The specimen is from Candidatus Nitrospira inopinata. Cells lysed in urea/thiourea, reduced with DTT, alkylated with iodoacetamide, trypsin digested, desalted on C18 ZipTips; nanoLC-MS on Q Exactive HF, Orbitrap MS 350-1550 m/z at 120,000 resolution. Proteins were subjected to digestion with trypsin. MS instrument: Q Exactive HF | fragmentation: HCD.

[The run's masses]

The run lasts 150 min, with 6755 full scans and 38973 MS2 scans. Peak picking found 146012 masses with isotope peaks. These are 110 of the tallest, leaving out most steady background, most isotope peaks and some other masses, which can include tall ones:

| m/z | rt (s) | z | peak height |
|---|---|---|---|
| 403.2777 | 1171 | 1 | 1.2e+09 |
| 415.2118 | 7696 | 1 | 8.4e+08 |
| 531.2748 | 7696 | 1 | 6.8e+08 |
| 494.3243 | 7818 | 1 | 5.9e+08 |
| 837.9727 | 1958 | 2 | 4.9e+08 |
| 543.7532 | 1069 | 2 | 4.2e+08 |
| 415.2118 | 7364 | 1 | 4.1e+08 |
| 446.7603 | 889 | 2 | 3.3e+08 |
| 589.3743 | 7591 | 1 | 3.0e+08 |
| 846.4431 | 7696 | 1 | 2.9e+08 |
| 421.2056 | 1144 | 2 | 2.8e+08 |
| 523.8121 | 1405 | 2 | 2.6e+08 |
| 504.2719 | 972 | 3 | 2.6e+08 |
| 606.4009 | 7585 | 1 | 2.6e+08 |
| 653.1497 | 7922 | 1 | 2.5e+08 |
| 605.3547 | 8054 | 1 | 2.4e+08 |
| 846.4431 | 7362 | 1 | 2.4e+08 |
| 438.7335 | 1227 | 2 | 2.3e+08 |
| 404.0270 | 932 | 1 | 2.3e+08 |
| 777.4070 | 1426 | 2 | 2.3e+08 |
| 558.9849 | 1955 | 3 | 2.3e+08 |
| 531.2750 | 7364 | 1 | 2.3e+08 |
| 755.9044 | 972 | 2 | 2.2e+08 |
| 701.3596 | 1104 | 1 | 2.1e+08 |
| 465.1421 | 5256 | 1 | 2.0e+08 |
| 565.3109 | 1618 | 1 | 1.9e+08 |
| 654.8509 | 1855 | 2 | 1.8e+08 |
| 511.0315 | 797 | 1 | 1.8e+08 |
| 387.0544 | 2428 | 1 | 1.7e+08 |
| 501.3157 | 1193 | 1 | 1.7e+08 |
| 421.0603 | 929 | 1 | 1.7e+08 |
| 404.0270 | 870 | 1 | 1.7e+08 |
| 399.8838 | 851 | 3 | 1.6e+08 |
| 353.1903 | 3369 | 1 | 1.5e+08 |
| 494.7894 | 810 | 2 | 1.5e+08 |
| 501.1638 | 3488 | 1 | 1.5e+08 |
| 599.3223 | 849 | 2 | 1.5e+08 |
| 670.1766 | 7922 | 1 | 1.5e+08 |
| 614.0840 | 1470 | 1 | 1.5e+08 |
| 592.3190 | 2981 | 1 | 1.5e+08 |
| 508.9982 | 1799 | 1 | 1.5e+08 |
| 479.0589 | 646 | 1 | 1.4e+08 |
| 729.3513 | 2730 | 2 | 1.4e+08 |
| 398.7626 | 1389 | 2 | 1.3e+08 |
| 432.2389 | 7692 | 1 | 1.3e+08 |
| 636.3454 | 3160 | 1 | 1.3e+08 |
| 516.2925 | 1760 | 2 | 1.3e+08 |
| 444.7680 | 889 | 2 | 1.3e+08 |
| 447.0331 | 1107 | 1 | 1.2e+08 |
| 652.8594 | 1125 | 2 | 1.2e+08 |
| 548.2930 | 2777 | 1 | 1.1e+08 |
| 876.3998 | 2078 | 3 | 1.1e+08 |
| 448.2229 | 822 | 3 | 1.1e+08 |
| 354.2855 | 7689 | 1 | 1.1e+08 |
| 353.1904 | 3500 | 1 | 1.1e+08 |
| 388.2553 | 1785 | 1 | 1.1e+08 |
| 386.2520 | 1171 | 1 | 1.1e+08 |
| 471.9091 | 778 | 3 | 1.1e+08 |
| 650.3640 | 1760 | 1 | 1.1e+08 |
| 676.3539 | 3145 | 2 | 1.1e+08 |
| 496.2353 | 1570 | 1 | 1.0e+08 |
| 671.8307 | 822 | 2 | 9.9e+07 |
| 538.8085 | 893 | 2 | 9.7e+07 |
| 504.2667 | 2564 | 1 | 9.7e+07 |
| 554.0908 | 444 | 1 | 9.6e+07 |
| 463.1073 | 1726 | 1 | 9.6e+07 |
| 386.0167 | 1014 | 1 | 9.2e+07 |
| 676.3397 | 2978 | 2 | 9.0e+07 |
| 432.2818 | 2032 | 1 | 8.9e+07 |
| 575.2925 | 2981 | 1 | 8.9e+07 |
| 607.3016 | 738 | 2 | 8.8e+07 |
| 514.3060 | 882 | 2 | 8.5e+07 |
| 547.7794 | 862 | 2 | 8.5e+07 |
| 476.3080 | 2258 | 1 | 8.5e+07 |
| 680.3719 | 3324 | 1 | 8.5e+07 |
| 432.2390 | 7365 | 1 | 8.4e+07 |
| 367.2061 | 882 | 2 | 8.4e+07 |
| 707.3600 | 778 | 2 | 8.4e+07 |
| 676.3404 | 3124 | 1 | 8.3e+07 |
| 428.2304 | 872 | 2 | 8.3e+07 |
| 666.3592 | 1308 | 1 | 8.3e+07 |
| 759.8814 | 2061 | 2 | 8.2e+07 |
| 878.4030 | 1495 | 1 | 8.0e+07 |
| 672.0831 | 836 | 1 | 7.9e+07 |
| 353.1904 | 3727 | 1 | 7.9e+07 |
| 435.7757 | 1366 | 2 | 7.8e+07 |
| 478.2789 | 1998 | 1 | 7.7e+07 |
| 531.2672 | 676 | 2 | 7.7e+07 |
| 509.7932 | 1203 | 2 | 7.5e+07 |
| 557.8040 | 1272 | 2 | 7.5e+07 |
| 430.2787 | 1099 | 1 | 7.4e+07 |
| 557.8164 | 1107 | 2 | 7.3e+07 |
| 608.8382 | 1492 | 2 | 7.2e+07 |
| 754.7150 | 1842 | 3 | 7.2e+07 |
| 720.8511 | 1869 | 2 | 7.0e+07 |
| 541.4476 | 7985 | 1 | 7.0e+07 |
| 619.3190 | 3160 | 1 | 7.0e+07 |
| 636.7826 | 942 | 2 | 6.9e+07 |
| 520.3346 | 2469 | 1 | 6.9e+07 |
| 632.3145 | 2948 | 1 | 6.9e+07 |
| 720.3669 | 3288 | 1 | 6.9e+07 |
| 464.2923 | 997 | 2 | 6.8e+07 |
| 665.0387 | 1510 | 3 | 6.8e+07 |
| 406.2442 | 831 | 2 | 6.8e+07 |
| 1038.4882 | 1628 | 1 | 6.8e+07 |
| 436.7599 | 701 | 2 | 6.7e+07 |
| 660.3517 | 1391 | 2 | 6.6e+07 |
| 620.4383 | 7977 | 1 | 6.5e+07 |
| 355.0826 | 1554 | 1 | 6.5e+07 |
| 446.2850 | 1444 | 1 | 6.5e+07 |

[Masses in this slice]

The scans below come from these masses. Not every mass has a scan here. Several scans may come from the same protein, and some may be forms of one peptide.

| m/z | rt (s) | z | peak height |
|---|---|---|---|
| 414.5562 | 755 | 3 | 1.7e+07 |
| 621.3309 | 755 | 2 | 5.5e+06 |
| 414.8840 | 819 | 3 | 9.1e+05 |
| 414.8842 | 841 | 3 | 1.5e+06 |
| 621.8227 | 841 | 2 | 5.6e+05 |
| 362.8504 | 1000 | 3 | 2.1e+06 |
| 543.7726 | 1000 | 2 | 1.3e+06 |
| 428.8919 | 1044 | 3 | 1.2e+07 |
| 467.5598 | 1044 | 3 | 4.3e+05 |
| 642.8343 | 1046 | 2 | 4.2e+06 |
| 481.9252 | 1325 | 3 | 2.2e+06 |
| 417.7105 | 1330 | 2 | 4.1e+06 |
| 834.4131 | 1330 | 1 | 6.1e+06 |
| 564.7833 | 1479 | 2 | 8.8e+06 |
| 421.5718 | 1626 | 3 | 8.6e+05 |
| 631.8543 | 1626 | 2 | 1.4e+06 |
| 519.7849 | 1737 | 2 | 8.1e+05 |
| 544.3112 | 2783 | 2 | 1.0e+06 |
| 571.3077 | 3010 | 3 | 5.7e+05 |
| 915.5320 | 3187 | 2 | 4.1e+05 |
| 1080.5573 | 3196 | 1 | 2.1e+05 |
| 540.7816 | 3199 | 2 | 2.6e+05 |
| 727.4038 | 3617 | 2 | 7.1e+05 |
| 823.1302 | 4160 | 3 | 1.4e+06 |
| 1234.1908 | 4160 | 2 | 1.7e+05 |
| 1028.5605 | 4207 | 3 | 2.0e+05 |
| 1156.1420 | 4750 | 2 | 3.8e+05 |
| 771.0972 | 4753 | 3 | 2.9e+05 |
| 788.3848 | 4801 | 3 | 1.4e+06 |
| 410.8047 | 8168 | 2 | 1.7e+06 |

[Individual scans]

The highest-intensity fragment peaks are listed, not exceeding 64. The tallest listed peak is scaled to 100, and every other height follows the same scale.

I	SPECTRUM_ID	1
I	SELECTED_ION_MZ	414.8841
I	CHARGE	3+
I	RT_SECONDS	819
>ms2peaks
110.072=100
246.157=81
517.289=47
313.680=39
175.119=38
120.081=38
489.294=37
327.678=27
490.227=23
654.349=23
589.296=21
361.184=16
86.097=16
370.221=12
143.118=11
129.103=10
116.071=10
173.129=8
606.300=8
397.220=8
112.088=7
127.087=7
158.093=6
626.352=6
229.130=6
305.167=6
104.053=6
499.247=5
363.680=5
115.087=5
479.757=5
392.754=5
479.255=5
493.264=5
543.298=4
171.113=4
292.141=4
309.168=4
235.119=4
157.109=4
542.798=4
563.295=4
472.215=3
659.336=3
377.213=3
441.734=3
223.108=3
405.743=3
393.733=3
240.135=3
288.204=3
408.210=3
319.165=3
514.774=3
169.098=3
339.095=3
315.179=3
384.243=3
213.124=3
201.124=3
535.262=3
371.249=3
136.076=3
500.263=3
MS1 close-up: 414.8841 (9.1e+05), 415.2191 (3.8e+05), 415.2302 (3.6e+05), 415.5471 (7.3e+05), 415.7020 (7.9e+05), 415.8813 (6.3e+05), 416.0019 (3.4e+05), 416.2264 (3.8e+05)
Top hit: RVNFHVEN[Deamidated]AR
Match confidence: confident, 99%
What each peak is:
175.119  y1
246.157  y2
361.184  y3
490.227  y4
589.296  y5
363.680  y6++
370.221  b3
517.289  b4
654.349  b5
327.678  b5++
377.213  b6++
441.734  b7++
499.247  b8++
157.109  y1-H2O
158.093  y1-NH3
229.130  y2-NH3
472.215  y4-H2O
535.262  y9-NH3++
500.263  b4-NH3
319.165  b5-NH3++
489.294  a4
626.352  a5
110.072  Imm-H
112.088  Imm-R-NH3
120.081  Imm-F

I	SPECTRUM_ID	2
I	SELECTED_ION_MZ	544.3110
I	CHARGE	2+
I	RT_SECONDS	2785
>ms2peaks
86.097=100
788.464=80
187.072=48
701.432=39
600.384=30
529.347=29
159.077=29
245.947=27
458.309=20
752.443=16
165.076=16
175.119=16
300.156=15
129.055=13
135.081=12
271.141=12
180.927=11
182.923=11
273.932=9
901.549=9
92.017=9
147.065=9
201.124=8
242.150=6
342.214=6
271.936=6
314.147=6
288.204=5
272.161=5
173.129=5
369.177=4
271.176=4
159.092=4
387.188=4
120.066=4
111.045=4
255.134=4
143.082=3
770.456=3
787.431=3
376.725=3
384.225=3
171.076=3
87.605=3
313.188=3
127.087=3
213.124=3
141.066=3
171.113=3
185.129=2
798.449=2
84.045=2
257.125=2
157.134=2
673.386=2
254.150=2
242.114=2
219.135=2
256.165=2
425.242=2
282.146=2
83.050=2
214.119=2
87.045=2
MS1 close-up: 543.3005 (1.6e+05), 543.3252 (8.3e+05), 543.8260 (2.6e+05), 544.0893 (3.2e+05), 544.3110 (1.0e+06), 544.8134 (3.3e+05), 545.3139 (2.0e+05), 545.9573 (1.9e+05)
Top hit: DALSTAAGILR
Match confidence: confident, 99%
What each peak is:
175.119  y1
288.204  y2
458.309  y4
529.347  y5
600.384  y6
701.432  y7
788.464  y8
901.549  y9
187.072  b2
300.156  b3
387.188  b4
271.176  y2-NH3
342.214  y7-H2O++
770.456  y8-H2O
282.146  b3-H2O
369.177  b4-H2O
159.077  a2
272.161  a3
143.082  AA internal
157.134  AL-CO internal
171.113  GI internal
173.129  LS-CO internal
185.129  AL internal
201.124  LS internal
242.150  AGI internal
313.188  AAGI internal
86.097  Imm-L/I

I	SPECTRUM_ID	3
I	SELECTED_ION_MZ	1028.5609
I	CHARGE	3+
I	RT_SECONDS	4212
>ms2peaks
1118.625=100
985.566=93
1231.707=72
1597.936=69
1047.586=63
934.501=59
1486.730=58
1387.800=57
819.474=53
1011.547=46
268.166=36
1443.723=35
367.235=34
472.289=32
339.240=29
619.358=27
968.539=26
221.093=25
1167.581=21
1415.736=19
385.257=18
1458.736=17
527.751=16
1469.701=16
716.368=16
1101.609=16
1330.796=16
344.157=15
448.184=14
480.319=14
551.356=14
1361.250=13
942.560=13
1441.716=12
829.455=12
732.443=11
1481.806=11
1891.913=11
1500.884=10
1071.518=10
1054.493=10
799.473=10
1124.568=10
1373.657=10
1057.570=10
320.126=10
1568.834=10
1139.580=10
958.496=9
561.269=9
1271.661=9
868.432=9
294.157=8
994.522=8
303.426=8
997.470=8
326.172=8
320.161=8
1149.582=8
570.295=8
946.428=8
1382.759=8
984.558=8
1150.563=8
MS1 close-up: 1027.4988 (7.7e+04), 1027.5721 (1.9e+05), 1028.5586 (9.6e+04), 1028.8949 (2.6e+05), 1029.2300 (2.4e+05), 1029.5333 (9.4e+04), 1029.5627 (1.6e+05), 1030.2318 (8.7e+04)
Top hit: GYVPAERNK[Carbamyl]EEGLPIGVIAIDSIFSPIR
Match confidence: probable, 90%
What each peak is:
385.257  y3
472.289  y4
619.358  y5
732.443  y6
819.474  y7
934.501  y8
1047.586  y9
1118.625  y10
1231.707  y11
1387.800  y13
1500.884  y14
1597.936  y15
799.473  y15++
1382.759  y25++
221.093  b2
320.161  b3
1373.657  b12
1486.730  b13
1469.701  b13-NH3
1458.736  a13
268.166  VPA internal
367.235  PIGV internal
480.319  PIGVI internal
551.356  PIGVIA internal

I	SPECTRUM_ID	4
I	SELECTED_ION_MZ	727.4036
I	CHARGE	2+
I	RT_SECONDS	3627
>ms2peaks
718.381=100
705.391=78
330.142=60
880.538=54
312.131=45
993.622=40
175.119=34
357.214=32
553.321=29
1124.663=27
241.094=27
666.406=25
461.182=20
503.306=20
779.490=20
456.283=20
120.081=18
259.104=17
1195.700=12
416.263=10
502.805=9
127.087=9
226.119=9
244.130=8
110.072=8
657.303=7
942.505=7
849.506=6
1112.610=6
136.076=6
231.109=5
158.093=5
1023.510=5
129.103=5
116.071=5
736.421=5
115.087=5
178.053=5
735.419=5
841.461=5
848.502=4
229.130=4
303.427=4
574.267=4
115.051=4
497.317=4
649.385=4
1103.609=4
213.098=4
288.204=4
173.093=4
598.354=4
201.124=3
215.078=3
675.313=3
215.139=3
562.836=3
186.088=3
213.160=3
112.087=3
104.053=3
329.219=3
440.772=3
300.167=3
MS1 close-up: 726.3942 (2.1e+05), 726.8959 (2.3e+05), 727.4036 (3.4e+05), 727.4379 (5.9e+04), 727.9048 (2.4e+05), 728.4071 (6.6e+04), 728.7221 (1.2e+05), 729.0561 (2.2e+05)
Top hit: [Carbamyl]-GGTAMLTLLHQLR
Match confidence: likely, 75%
Could also be: another sequence or form [unlikely, 25%]
What each peak is:
175.119  y1
288.204  y2
416.263  y3
553.321  y4
666.406  y5
779.490  y6
880.538  y7
440.772  y7++
993.622  y8
497.317  y8++
1124.663  y9
562.836  y9++
1195.700  y10
598.354  y10++
259.104  b3
330.142  b4
461.182  b5
574.267  b6
675.313  b7
158.093  y1-NH3
649.385  y5-NH3
241.094  b3-H2O
312.131  b4-H2O
657.303  b7-H2O
231.109  a3
173.093  TA internal
215.139  LT internal
104.053  Imm-M
110.072  Imm-H
112.087  Imm-R-NH3

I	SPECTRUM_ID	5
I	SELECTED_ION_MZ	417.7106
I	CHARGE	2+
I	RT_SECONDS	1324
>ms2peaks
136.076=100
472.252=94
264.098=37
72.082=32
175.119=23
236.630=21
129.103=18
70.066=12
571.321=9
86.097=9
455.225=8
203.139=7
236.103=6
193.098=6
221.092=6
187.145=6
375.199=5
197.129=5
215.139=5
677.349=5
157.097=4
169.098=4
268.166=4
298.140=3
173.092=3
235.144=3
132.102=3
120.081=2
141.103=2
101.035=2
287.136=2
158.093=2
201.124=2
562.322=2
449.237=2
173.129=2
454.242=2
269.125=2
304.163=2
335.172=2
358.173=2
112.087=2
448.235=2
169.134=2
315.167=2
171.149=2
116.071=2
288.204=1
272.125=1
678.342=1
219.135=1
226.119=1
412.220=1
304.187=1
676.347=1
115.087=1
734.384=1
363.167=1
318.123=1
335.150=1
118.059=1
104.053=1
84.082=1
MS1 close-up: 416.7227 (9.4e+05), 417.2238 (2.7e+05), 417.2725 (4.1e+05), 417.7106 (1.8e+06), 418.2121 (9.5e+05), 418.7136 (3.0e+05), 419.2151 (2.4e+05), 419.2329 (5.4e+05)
Top hit: [Carbamyl]-GYVPAER
Match confidence: probable, 90%
What each peak is:
175.119  y1
304.163  y2
375.199  y3
472.252  y4
236.630  y4++
571.321  y5
734.384  y6
101.035  b1
264.098  b2
363.167  b3
158.093  y1-NH3
287.136  y2-NH3
358.173  y3-NH3
454.242  y4-H2O
455.225  y4-NH3
236.103  a2
335.172  a3
141.103  PA-CO internal
169.098  PA internal
169.134  VP-CO internal
197.129  VP internal
268.166  VPA internal
298.140  PAE internal
70.066  Imm-P
72.082  Imm-V
112.087  Imm-R-NH3
136.076  Imm-Y

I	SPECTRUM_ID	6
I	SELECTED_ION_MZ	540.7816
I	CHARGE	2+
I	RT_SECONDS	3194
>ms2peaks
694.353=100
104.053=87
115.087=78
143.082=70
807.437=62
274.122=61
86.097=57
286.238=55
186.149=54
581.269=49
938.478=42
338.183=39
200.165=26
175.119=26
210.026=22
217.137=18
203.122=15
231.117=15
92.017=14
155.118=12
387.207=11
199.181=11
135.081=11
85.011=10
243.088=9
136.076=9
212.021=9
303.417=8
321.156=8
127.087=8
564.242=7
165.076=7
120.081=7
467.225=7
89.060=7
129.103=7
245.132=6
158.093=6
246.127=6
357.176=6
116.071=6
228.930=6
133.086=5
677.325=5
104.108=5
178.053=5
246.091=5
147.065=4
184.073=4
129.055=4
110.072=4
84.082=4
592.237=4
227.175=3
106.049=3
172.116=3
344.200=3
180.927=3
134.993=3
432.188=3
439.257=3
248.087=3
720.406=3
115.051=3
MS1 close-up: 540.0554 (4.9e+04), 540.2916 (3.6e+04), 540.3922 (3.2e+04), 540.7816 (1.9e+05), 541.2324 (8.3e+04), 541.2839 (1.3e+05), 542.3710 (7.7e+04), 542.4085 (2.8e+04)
Top hit: [Carbamyl]-VMIINEYR
Match confidence: probable, 90%
What each peak is:
175.119  y1
338.183  y2
467.225  y3
581.269  y4
694.353  y5
807.437  y6
938.478  y7
143.082  b1
274.122  b2
387.207  b3
158.093  y1-NH3
321.156  y2-NH3
564.242  y4-NH3
677.325  y5-NH3
115.087  a1
246.127  a2
199.181  II-CO internal
217.137  MI-CO internal
227.175  II internal
245.132  MI internal
357.176  INE internal
86.097  Imm-L/I
104.053  Imm-M
136.076  Imm-Y

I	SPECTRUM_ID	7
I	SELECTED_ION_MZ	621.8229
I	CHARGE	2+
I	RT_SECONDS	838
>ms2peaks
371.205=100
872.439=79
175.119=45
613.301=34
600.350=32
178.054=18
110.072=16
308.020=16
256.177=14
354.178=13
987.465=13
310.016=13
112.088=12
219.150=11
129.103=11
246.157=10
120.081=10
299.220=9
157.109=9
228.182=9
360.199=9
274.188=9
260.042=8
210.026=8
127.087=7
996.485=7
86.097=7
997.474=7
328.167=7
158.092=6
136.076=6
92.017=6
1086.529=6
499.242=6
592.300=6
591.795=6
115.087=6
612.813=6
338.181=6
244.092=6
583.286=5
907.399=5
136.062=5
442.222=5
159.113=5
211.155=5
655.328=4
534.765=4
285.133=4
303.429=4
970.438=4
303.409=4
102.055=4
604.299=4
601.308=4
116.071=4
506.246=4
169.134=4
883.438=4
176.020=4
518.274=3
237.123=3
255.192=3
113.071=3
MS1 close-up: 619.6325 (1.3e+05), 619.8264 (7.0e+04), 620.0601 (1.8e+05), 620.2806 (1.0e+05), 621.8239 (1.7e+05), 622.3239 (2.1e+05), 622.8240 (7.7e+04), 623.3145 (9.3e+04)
The same neutral mass as scan 1, at another charge and at about the same time. A modification may sit on another residue here, which would move the fragments between the two sites. The peaks in common include that scan's b8++, y1 and y2.
Top hit: RVN[Deamidated]FHVENAR
Match confidence: confident, 99%
What each peak is:
175.119  y1
246.157  y2
360.199  y3
872.439  y7
987.465  y8
1086.529  y9
256.177  b2
371.205  b3
518.274  b4
655.328  b5
328.167  b5++
883.438  b7
442.222  b7++
997.474  b8
499.242  b8++
534.765  b9++
157.109  y1-H2O
158.092  y1-NH3
970.438  y8-NH3
354.178  b3-NH3
228.182  a2
612.813  precursor-H2O++
613.301  precursor-NH3++
244.092  EN internal
285.133  FH internal
102.055  Imm-E
110.072  Imm-H
112.088  Imm-R-NH3
120.081  Imm-F

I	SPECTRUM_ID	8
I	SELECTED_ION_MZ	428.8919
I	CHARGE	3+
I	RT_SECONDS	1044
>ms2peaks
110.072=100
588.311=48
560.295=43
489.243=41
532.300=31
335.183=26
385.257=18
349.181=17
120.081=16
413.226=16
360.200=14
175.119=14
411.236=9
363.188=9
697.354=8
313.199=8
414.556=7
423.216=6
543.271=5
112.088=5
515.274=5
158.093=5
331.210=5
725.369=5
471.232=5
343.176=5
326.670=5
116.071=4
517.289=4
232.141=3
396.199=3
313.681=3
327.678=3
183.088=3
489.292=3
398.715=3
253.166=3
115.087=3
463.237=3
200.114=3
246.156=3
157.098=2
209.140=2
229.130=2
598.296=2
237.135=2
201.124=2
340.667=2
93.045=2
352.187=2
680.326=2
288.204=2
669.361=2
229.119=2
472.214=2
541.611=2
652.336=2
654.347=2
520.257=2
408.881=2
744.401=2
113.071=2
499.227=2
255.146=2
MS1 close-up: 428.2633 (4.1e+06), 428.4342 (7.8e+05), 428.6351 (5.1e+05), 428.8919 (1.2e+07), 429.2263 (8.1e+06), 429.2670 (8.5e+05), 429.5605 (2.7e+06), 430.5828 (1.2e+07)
Against scan 7, the neutral mass is about 42.02 Da heavier. Recurring here: that scan's y1, y2 and y3. Shifted by that mass, divided by the ion's charge: scan 7's b3 to 413.226, b4 to 560.295, b5 to 697.354, b5++ to 349.181, b7++ to 463.237.
Top hit: [Carbamyl]-RVNFHVENAR
Match confidence: probable, 85%
Could also be: another sequence or form [unlikely, 15%]
What each peak is:
175.119  y1
246.156  y2
360.200  y3
489.243  y4
588.311  y5
725.369  y6
363.188  y6++
200.114  b1
413.226  b3
560.295  b4
697.354  b5
349.181  b5++
398.715  b6++
463.237  b7++
520.257  b8++
158.093  y1-NH3
229.130  y2-NH3
343.176  y3-NH3
471.232  y4-H2O
472.214  y4-NH3
396.199  b3-NH3
680.326  b5-NH3
340.667  b5-NH3++
532.300  a4
669.361  a5
423.216  precursor-NH3+++
201.124  VE-CO internal
209.140  HV-CO internal
229.119  VE internal
237.135  HV internal
110.072  Imm-H
112.088  Imm-R-NH3
120.081  Imm-F

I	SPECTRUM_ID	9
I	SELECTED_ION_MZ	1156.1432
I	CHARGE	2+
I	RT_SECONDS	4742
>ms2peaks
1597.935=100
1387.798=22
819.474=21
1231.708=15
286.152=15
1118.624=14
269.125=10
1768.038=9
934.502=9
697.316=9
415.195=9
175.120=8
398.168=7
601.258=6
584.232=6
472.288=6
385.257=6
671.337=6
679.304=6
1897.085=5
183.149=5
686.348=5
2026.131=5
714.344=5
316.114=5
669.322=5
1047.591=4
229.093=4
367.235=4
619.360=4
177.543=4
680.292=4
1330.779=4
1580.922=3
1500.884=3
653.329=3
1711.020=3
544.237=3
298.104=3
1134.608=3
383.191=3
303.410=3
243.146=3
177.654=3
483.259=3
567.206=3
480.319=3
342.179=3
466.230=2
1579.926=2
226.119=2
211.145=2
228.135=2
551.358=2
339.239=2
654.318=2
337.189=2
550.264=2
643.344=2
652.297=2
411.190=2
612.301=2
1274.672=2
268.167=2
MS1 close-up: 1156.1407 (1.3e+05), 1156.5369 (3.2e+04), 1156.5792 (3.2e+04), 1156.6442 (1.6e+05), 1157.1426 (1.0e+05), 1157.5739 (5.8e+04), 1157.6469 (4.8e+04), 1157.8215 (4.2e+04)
Against scan 3, the neutral mass is about 772.39 Da lighter. The peaks in common include that scan's y7, y8, y9, y10, y11, y13, y14 and y15. Moved by the same mass: that scan's b12 to 601.258 (b5 here), b13 to 714.344 (b6 here).
Top hit: NK[Carbamyl]EEGLPIGVIAIDSIFSPIR
Match confidence: probable, 85%
Could also be: [Carbamyl]-NKEEGLPIGVIAIDSIFSPIR [unlikely, 5%]
What each peak is (first sequence):
175.120  y1
385.257  y3
472.288  y4
619.360  y5
819.474  y7
934.502  y8
1047.591  y9
1118.624  y10
1231.708  y11
1330.779  y12
1387.798  y13
1500.884  y14
1597.935  y15
1711.020  y16
1768.038  y17
1897.085  y18
2026.131  y19
286.152  b2
415.195  b3
544.237  b4
601.258  b5
714.344  b6
1579.926  y15-H2O
1580.922  y15-NH3
269.125  b2-NH3
398.168  b3-NH3
584.232  b5-NH3
697.316  b6-NH3
686.348  a6
183.149  LP-CO internal
211.145  LP internal
268.167  GLP internal
298.104  EEG-H2O internal
316.114  EEG internal
367.235  PIGV internal
480.319  PIGVI internal
551.358  PIGVIA internal

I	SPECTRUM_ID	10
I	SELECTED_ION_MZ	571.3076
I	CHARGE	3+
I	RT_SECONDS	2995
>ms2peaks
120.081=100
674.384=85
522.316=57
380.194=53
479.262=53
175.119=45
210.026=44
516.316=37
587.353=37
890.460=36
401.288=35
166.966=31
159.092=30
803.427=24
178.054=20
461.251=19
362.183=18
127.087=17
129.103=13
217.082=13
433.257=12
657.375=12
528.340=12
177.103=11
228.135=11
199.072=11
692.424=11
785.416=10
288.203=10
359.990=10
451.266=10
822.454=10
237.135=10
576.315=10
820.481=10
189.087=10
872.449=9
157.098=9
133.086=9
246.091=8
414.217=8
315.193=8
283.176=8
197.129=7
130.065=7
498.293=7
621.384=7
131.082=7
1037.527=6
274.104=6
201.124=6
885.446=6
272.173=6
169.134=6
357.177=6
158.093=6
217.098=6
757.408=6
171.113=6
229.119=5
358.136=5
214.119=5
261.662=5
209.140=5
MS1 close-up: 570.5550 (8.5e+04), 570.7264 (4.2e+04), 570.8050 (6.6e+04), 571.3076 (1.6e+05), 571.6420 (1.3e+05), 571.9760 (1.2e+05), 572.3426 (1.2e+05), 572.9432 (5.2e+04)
Top hit: ELHVPVFSESADLLR
Match confidence: confident, 99%
What each peak is:
175.119  y1
288.203  y2
401.288  y3
516.316  y4
587.353  y5
674.384  y6
803.427  y7
890.460  y8
1037.527  y9
380.194  b3
479.262  b4
576.315  b5
822.454  b7
158.093  y1-NH3
785.416  y7-H2O
872.449  y8-H2O
362.183  b3-H2O
461.251  b4-H2O
657.375  b6-H2O
451.266  a4
169.134  VP-CO internal
189.087  SE-CO internal
197.129  VP internal
199.072  SE-H2O internal
201.124  DL-CO internal
209.140  HV-CO internal
217.082  SE internal
229.119  DL internal
237.135  HV internal
274.104  SAD internal
433.257  HVPV internal
120.081  Imm-F

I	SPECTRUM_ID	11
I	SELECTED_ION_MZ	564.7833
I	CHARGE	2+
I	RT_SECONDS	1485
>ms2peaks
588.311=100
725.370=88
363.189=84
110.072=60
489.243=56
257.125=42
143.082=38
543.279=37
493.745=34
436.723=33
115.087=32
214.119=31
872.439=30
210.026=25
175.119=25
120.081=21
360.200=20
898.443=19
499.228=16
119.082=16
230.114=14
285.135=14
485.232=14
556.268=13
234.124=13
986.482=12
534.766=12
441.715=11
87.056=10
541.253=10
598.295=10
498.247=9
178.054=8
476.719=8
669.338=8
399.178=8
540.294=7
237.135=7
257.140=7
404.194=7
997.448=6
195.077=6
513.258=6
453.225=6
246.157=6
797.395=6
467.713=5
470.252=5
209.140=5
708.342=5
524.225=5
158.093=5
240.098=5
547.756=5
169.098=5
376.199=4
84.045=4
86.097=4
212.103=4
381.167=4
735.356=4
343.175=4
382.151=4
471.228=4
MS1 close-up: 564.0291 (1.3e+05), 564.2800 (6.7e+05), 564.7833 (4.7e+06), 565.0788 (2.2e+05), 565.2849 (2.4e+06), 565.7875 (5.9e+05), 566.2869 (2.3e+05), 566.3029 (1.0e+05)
Compared with scan 8, the neutral mass is about 156.10 Da lighter. The peaks in common include scan 8's y1, y2, y3, y4, y5, y6 and y6++. Moved by the same mass: that scan's b3 to 257.125 (b2 here), b4 to 404.194 (b3 here), b5 to 541.253 (b4 here).
Top hit: [Carbamyl]-VNFHVENAR
Match confidence: probable, 90%
What each peak is:
175.119  y1
246.157  y2
360.200  y3
489.243  y4
588.311  y5
725.370  y6
363.189  y6++
872.439  y7
436.723  y7++
986.482  y8
493.745  y8++
143.082  b1
257.125  b2
404.194  b3
541.253  b4
158.093  y1-NH3
343.175  y3-NH3
471.228  y4-H2O
708.342  y6-NH3
485.232  y8-NH3++
240.098  b2-NH3
524.225  b4-NH3
115.087  a1
376.199  a3
513.258  a4
556.268  precursor-NH3++
209.140  HV-CO internal
237.135  HV internal
257.140  FH-CO internal
285.135  FH internal
399.178  NFH internal
498.247  NFHV internal
84.045  Imm-E-H2O
87.056  Imm-N
110.072  Imm-H
120.081  Imm-F

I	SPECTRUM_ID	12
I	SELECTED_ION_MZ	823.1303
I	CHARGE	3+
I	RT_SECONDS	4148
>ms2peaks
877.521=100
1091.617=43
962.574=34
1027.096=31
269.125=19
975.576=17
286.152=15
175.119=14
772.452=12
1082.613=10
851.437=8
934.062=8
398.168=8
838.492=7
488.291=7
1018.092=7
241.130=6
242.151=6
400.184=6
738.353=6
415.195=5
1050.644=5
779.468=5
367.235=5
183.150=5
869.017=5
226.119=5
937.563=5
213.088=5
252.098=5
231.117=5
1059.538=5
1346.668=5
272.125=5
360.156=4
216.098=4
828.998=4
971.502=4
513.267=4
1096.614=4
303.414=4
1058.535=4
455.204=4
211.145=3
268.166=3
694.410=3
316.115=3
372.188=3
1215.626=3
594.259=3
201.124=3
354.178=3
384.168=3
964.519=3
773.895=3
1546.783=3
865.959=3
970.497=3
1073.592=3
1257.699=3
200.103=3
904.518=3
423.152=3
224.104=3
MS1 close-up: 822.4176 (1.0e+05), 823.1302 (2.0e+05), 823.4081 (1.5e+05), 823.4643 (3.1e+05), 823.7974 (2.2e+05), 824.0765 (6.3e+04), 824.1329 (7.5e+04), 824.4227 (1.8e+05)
Top hit: NK[Carbamyl]EEGLPIGVIAIDSIFSPIRR
Match confidence: possible, 40%
Could also be: another sequence or form [possible, 60%]
What each peak is:
175.119  y1
975.576  y8
488.291  y8++
694.410  y12++
772.452  y14++
828.998  y15++
877.521  y16++
934.062  y17++
962.574  y18++
1027.096  y19++
1091.617  y20++
286.152  b2
415.195  b3
1257.699  y11-NH3
1018.092  y19-H2O++
1082.613  y20-H2O++
269.125  b2-NH3
398.168  b3-NH3
183.150  LP-CO internal
201.124  SI internal
211.145  LP internal
268.166  GLP internal
316.115  EEG internal
367.235  PIGV internal

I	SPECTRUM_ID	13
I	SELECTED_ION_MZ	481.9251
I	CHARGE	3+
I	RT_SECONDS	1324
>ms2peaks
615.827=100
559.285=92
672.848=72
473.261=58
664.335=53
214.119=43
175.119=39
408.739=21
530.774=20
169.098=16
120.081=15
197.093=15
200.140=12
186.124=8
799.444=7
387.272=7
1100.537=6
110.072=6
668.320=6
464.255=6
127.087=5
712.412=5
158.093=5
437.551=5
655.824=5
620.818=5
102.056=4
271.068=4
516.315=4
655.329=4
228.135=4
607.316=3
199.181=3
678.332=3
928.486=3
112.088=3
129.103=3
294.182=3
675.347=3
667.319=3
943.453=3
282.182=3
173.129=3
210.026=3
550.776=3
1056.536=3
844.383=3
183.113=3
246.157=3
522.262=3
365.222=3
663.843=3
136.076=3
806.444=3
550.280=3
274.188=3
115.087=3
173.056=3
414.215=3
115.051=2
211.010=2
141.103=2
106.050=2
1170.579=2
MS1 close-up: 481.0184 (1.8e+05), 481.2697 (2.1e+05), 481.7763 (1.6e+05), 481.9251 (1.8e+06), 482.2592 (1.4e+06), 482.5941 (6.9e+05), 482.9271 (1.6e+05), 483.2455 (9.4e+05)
Top hit: VNLGDESGRELVR
Match confidence: confident, 99%
What each peak is:
175.119  y1
274.188  y2
387.272  y3
516.315  y4
365.222  y6++
408.739  y7++
473.261  y8++
530.774  y9++
559.285  y10++
615.827  y11++
672.848  y12++
214.119  b2
1170.579  b11
158.093  y1-NH3
712.412  y6-NH3
799.444  y7-NH3
928.486  y8-NH3
464.255  y8-H2O++
522.262  y9-NH3++
1100.537  y10-NH3
550.280  y10-H2O++
550.776  y10-NH3++
607.316  y11-NH3++
663.843  y12-H2O++
664.335  y12-NH3++
197.093  b2-NH3
186.124  a2
173.056  GD internal
200.140  NL-CO internal
228.135  NL internal
102.056  Imm-E
112.088  Imm-R-NH3

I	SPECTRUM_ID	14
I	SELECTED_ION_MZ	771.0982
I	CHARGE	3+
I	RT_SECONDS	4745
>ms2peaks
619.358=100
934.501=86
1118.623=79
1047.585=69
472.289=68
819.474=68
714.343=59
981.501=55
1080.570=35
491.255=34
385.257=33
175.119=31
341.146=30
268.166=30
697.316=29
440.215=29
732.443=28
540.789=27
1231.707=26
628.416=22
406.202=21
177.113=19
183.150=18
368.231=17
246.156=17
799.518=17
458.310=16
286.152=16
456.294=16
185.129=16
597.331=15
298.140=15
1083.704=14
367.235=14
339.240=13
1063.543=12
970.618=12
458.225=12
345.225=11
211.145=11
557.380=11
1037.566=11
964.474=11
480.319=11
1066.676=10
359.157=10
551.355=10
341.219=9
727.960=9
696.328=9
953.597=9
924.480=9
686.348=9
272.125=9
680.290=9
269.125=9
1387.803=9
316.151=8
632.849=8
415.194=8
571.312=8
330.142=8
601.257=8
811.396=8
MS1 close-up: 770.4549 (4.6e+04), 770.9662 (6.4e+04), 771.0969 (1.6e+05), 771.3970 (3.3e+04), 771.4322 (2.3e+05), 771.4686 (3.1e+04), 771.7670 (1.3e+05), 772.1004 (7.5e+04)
The same neutral mass as scan 9, at another charge and at about the same time. A modification may sit on another residue here, which would move the fragments between the two sites. The peaks in common include scan 9's y4, y5, y7, y8, y9, y10, y11 and y13.
Top hit: [Carbamyl]-NKEEGLPIGVIAIDSIFSPIR
Match confidence: probable, 85%
Could also be: another sequence or form [unlikely, 15%]
What each peak is:
175.119  y1
385.257  y3
472.289  y4
619.358  y5
732.443  y6
819.474  y7
934.501  y8
1047.585  y9
1118.623  y10
1231.707  y11
1387.803  y13
286.152  b2
415.194  b3
601.257  b5
714.343  b6
811.396  b7
406.202  b7++
924.480  b8
981.501  b9
491.255  b9++
1080.570  b10
540.789  b10++
597.331  b11++
632.849  b12++
368.231  y3-NH3
269.125  b2-NH3
696.328  b6-H2O
697.316  b6-NH3
964.474  b9-NH3
1063.543  b10-NH3
686.348  a6
183.150  LP-CO internal
185.129  IA internal
211.145  LP internal
268.166  GLP internal
298.140  IDS-H2O internal
316.151  IDS internal
341.219  GVIA internal
367.235  PIGV internal
480.319  PIGVI internal
551.355  PIGVIA internal

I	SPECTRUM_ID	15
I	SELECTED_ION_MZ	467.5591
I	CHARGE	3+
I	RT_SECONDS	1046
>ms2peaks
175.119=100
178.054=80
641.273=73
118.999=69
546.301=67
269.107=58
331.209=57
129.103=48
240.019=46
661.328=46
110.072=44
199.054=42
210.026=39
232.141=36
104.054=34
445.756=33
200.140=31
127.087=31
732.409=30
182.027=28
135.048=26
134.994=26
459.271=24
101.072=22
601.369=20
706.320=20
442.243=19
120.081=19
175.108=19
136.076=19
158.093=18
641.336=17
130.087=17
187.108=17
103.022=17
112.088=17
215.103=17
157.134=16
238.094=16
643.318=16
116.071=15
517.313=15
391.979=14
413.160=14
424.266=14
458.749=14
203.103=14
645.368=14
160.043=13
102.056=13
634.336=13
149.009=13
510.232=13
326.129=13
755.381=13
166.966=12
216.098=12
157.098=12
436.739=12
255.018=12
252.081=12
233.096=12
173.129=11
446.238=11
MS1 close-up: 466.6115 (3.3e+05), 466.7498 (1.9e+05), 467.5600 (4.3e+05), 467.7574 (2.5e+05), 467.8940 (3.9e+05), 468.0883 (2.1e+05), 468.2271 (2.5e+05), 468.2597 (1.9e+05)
Top hit: MHGSIDVDSQVGR
Match confidence: confident, 99%
What each peak is:
175.119  y1
232.141  y2
331.209  y3
459.271  y4
546.301  y5
661.328  y6
269.107  b2
326.129  b3
413.160  b4
641.273  b6
158.093  y1-NH3
442.243  y4-NH3
643.318  y6-H2O
101.072  Imm-Q
104.054  Imm-M
110.072  Imm-H
112.088  Imm-R-NH3

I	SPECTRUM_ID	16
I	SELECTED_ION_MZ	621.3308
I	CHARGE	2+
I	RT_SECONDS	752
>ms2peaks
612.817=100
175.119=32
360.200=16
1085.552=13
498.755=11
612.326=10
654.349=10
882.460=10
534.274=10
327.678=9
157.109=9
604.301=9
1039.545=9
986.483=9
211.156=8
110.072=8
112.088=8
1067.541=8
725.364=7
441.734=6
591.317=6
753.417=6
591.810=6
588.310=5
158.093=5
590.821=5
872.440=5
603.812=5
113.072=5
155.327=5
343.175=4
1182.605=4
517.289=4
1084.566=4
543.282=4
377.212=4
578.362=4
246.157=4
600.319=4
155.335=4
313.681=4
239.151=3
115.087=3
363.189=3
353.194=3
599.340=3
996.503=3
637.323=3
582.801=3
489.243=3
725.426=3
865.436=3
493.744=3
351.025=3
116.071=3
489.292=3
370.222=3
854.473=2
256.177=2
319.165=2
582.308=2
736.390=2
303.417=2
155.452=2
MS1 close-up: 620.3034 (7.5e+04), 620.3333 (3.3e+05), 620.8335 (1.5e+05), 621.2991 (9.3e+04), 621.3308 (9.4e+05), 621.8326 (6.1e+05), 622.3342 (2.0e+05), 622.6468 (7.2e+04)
Compared with scan 1, the neutral mass is about 0.98 Da lighter. The peaks in common include scan 1's b3, b4, b5, b5++, b6++, b7++, y1 and y2. Shifted by that mass, divided by the ion's charge: scan 1's b8++ to 498.755, y3 to 360.200, y4 to 489.243, y5 to 588.310, y6++ to 363.189.
Top hit: RVNFHVENAR
Match confidence: confident, 99%
What each peak is:
175.119  y1
246.157  y2
360.200  y3
489.243  y4
588.310  y5
725.364  y6
363.189  y6++
872.440  y7
986.483  y8
493.744  y8++
1085.552  y9
543.282  y9++
256.177  b2
370.222  b3
517.289  b4
654.349  b5
327.678  b5++
753.417  b6
377.212  b6++
882.460  b7
441.734  b7++
996.503  b8
498.755  b8++
1067.541  b9
534.274  b9++
157.109  y1-H2O
158.093  y1-NH3
343.175  y3-NH3
239.151  b2-NH3
353.194  b3-NH3
637.323  b5-NH3
319.165  b5-NH3++
736.390  b6-NH3
865.436  b7-NH3
489.292  a4
725.426  a6
1039.545  a9
612.326  precursor-H2O++
612.817  precursor-NH3++
110.072  Imm-H
112.088  Imm-R-NH3

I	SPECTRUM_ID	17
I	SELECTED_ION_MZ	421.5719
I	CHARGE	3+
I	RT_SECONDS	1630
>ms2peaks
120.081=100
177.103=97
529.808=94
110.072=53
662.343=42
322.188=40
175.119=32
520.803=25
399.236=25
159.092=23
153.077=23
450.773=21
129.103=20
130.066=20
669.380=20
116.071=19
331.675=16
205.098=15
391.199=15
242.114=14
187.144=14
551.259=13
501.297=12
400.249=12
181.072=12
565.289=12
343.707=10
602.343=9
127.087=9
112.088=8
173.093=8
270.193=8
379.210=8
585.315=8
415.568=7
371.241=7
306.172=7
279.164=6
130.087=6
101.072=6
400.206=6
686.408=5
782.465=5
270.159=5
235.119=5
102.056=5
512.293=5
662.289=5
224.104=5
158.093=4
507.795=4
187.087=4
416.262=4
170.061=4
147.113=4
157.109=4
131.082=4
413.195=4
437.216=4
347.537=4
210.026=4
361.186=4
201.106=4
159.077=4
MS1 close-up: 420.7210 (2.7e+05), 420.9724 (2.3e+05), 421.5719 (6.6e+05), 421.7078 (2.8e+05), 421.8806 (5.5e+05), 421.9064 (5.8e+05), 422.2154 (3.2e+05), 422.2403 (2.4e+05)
Top hit: GFGTTIGNALRR
Match confidence: confident, 99%
What each peak is:
175.119  y1
686.408  y6
343.707  y6++
400.249  y7++
450.773  y8++
501.297  y9++
529.808  y10++
205.098  b2
157.109  y1-H2O
158.093  y1-NH3
669.380  y6-NH3
782.465  y7-NH3
520.803  y10-H2O++
187.087  b2-H2O
177.103  a2
415.568  precursor-H2O+++
131.082  GT-CO internal
159.077  GT internal
270.193  LR internal
112.088  Imm-R-NH3
120.081  Imm-F

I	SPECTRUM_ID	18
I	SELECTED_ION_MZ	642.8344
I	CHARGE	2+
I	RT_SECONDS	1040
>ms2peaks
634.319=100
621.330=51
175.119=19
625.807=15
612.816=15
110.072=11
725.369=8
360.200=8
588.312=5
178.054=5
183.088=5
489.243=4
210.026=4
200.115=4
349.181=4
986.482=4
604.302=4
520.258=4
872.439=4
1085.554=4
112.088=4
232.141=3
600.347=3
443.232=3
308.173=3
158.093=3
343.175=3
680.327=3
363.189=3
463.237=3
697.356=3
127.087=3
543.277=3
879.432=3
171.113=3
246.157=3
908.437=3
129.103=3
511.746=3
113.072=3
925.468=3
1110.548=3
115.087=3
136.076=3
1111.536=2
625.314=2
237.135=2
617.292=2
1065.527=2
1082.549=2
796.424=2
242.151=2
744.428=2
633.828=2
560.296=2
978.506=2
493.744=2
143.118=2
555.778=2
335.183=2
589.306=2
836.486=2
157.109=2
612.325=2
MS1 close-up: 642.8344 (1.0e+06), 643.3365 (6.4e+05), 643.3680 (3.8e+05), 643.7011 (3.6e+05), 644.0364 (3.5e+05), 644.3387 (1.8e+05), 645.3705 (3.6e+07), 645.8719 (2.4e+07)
The same neutral mass as scan 8, in a different charge state and at about the same time. Shared peaks include scan 8's b8++, y1, y2, y3, y4, y5, y6 and y6++.
Top hit: [Carbamyl]-RVNFHVENAR
Match confidence: likely, 80%
Could also be: another sequence or form [unlikely, 20%]
What each peak is:
175.119  y1
246.157  y2
360.200  y3
489.243  y4
588.312  y5
725.369  y6
363.189  y6++
872.439  y7
986.482  y8
493.744  y8++
1085.554  y9
543.277  y9++
200.115  b1
560.296  b4
697.356  b5
349.181  b5++
796.424  b6
925.468  b7
463.237  b7++
520.258  b8++
1110.548  b9
555.778  b9++
157.109  y1-H2O
158.093  y1-NH3
343.175  y3-NH3
680.327  b5-NH3
908.437  b7-NH3
511.746  b8-NH3++
1082.549  a9
633.828  precursor-H2O++
634.319  precursor-NH3++
237.135  HV internal
110.072  Imm-H
112.088  Imm-R-NH3

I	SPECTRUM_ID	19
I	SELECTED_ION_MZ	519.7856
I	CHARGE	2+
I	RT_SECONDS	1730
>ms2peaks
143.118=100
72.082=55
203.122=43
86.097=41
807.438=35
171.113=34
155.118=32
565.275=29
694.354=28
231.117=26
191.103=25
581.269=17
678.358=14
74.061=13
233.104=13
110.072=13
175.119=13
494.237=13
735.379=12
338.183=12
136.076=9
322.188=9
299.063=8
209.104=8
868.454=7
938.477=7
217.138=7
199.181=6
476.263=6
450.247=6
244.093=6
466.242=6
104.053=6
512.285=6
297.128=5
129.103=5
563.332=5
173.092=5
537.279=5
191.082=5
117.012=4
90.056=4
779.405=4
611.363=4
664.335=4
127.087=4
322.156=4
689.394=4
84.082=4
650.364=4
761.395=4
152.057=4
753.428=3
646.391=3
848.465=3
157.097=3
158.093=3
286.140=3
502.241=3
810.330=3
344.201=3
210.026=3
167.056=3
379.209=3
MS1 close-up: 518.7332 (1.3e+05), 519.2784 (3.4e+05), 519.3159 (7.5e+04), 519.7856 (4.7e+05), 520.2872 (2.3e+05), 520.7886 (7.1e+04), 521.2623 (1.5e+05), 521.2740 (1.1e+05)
Top hit: VMIINEYR selected as M+1
Match confidence: probable, 90%
What each peak is:
175.119  y1
338.183  y2
581.269  y4
694.354  y5
807.438  y6
938.477  y7
231.117  b2
344.201  b3
158.093  y1-NH3
203.122  a2
72.082  Imm-V
86.097  Imm-L/I
104.053  Imm-M
136.076  Imm-Y

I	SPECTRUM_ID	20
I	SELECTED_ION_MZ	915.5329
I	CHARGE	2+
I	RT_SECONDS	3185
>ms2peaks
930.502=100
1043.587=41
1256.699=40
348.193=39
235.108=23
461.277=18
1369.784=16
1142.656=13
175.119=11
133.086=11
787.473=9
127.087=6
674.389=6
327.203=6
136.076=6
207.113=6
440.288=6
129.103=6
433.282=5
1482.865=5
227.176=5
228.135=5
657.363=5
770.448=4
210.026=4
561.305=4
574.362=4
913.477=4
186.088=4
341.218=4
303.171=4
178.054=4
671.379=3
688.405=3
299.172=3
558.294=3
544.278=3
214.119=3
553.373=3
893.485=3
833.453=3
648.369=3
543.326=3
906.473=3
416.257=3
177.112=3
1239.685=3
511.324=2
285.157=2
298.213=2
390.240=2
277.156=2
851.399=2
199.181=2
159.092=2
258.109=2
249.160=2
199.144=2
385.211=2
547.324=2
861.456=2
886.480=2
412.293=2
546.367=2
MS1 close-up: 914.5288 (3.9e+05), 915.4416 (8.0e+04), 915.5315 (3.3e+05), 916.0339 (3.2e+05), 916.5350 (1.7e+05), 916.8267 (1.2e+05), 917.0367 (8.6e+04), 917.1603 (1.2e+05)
Top hit: AYILINVIPGQTSSVVR
Match confidence: confident, 99%
What each peak is:
175.119  y1
547.324  y5
648.369  y6
833.453  y8
930.502  y9
1043.587  y10
1142.656  y11
1256.699  y12
1369.784  y13
1482.865  y14
235.108  b2
348.193  b3
461.277  b4
574.362  b5
688.405  b6
787.473  b7
913.477  y9-NH3
671.379  b6-NH3
770.448  b7-NH3
207.113  a2
433.282  a4
546.367  a5
186.088  GQ internal
199.144  VV internal
199.181  IL-CO internal
214.119  NV internal
227.176  IL internal
228.135  IN internal
249.160  YI-CO internal
277.156  YI internal
327.203  INV internal
341.218  LIN internal
390.240  YIL internal
440.288  LINV internal
136.076  Imm-Y

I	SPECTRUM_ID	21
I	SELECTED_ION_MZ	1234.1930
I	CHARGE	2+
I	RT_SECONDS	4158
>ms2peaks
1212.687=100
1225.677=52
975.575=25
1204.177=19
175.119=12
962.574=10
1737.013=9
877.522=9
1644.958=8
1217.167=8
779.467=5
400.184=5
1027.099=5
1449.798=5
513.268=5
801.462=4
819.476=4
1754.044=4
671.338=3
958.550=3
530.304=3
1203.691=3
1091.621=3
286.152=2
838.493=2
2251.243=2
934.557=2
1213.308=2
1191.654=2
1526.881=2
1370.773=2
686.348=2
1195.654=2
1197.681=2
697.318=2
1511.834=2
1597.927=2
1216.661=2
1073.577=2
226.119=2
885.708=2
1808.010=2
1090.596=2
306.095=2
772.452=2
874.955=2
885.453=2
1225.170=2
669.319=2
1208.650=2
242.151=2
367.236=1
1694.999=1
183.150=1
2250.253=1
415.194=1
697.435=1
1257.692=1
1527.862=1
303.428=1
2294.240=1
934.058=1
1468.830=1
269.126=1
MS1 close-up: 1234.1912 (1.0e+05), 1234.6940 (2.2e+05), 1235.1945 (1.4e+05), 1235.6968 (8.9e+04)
Top hit: NK[Carbamyl]EEGLPIGVIAIDSIFSPIRR
Match confidence: unlikely, 20%
Could also be: [Carbamyl]-NKEEGLPIGVIAIDSIFSPIRR [unlikely, 20%]; another sequence or form [possible, 60%]
What each peak is (first sequence):
175.119  y1
975.575  y8
1090.596  y9
1203.691  y10
772.452  y14++
1754.044  y16
877.522  y16++
934.058  y17++
962.574  y18++
1027.099  y19++
1091.621  y20++
286.152  b2
415.194  b3
958.550  y8-NH3
1073.577  y9-NH3
1257.692  y11-NH3
1370.773  y12-NH3
1526.881  y14-NH3
1737.013  y16-NH3
269.126  b2-NH3
697.318  b6-NH3
1225.170  precursor-H2O++
1225.677  precursor-NH3++
367.236  PIGV internal
934.557  y17++ isotope

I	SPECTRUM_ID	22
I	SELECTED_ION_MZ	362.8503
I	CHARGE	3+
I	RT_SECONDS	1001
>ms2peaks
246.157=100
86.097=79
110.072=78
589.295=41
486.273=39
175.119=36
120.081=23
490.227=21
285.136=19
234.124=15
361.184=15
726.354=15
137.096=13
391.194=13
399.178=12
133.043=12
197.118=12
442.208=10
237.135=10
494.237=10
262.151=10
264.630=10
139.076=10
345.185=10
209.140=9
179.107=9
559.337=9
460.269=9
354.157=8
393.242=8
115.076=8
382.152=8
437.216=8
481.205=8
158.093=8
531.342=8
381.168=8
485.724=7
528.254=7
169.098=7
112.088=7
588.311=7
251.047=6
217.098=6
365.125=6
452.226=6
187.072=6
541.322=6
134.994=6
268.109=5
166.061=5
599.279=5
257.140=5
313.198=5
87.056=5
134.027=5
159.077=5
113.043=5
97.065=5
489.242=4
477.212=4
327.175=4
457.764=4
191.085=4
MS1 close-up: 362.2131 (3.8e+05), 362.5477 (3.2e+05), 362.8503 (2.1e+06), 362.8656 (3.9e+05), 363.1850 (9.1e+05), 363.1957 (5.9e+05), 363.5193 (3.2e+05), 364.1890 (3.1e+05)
Compared with scan 1, this peptide measures about 156.10 Da lighter. Shared peaks include that scan's y1, y2, y4 and y5. Moved by the same mass: scan 1's b4 to 361.184 (b3 here).
Top hit: VNFHVEN[Deamidated]AR
Match confidence: confident, 99%
What each peak is:
175.119  y1
246.157  y2
490.227  y4
589.295  y5
437.216  y7++
494.237  y8++
361.184  b3
726.354  b6
158.093  y1-NH3
485.724  y8-NH3++
159.077  N[Deamidated]A-CO internal
187.072  N[Deamidated]A internal
209.140  HV-CO internal
237.135  HV internal
257.140  FH-CO internal
285.136  FH internal
399.178  NFH internal
481.205  HVEN[Deamidated] internal
87.056  Imm-N
110.072  Imm-H
112.088  Imm-R-NH3
120.081  Imm-F

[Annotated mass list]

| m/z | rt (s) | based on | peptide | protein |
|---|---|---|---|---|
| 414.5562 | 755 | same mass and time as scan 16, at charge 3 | RVNFHVENAR | rpoA |
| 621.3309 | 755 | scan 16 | RVNFHVENAR | rpoA |
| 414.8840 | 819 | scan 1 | RVNFHVEN[Deamidated]AR | rpoA |
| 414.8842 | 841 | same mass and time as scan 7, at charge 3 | RVN[Deamidated]FHVENAR | rpoA |
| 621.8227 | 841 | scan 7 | RVN[Deamidated]FHVENAR | rpoA |
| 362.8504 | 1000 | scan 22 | VNFHVEN[Deamidated]AR | rpoA |
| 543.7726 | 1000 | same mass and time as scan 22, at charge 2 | VNFHVEN[Deamidated]AR | rpoA |
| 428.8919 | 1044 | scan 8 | [Carbamyl]-RVNFHVENAR | rpoA |
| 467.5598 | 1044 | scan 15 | MHGSIDVDSQVGR | histidine kinase (A0A0S4KTM3) |
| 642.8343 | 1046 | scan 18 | [Carbamyl]-RVNFHVENAR (uncertain) | rpoA, if the peptide is right |
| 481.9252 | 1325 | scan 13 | VNLGDESGRELVR | Putative Fe(2+)-trafficking protein YggX (A0A0S4KYH6) |
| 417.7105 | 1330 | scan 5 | [Carbamyl]-GYVPAER | rpoA |
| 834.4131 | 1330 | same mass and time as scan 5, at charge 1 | [Carbamyl]-GYVPAER | rpoA |
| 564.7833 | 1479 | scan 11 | [Carbamyl]-VNFHVENAR | rpoA |
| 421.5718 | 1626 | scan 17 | GFGTTIGNALRR | rpoA |
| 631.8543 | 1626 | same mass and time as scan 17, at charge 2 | GFGTTIGNALRR | rpoA |
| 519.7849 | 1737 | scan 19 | VMIINEYR selected as M+1 | Putative Fe(2+)-trafficking protein YggX (A0A0S4KYH6) |
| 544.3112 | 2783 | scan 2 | DALSTAAGILR | rpoA |
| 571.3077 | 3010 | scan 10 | ELHVPVFSESADLLR | histidine kinase (A0A0S4KTM3) |
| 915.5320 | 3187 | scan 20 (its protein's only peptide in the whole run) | AYILINVIPGQTSSVVR | Putative Transcriptional regulator, AsnC family (Modular protein) (A0A0S4KUS7) (rests on one peptide) |
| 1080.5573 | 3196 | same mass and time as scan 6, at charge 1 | [Carbamyl]-VMIINEYR | Putative Fe(2+)-trafficking protein YggX (A0A0S4KYH6) |
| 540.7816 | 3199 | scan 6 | [Carbamyl]-VMIINEYR | Putative Fe(2+)-trafficking protein YggX (A0A0S4KYH6) |
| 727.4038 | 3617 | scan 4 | [Carbamyl]-GGTAMLTLLHQLR (uncertain) | histidine kinase (A0A0S4KTM3), if the peptide is right |
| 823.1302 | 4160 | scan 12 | NK[Carbamyl]EEGLPIGVIAIDSIFSPIRR (only a guess) | rpoA, if the peptide is right |
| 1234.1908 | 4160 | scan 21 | NK[Carbamyl]EEGLPIGVIAIDSIFSPIRR (only a guess) | rpoA, if the peptide is right |
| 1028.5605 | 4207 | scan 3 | GYVPAERNK[Carbamyl]EEGLPIGVIAIDSIFSPIR | rpoA |
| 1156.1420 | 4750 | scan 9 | NK[Carbamyl]EEGLPIGVIAIDSIFSPIR (site uncertain) | rpoA |
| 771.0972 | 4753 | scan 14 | [Carbamyl]-NKEEGLPIGVIAIDSIFSPIR | rpoA |
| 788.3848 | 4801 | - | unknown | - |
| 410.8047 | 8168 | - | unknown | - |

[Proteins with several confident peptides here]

- Scans 1, 2, 3, 5, 7, 8, 9, 11, 14, 16, 17 and 22: 7 peptides of DNA-directed RNA polymerase subunit alpha (rpoA, A0A0S4KU95, Candidatus Nitrospira). These scans cover residues 52-63, 168-205 and 229-239 of its 349 residues. Scans 12, 18 and 21 may belong here too.
- Scans 6, 13 and 19: 2 peptides of Putative Fe(2+)-trafficking protein YggX (NITINOP_2472, A0A0S4KYH6, Candidatus Nitrospira). These scans cover residues 46-66 of its 93 residues.
- Scans 10 and 15: 2 peptides of histidine kinase (NITINOP_1547, A0A0S4KTM3, Candidatus Nitrospira). These scans cover residues 85-99 and 351-363 of its 382 residues. Scan 4 may belong here too.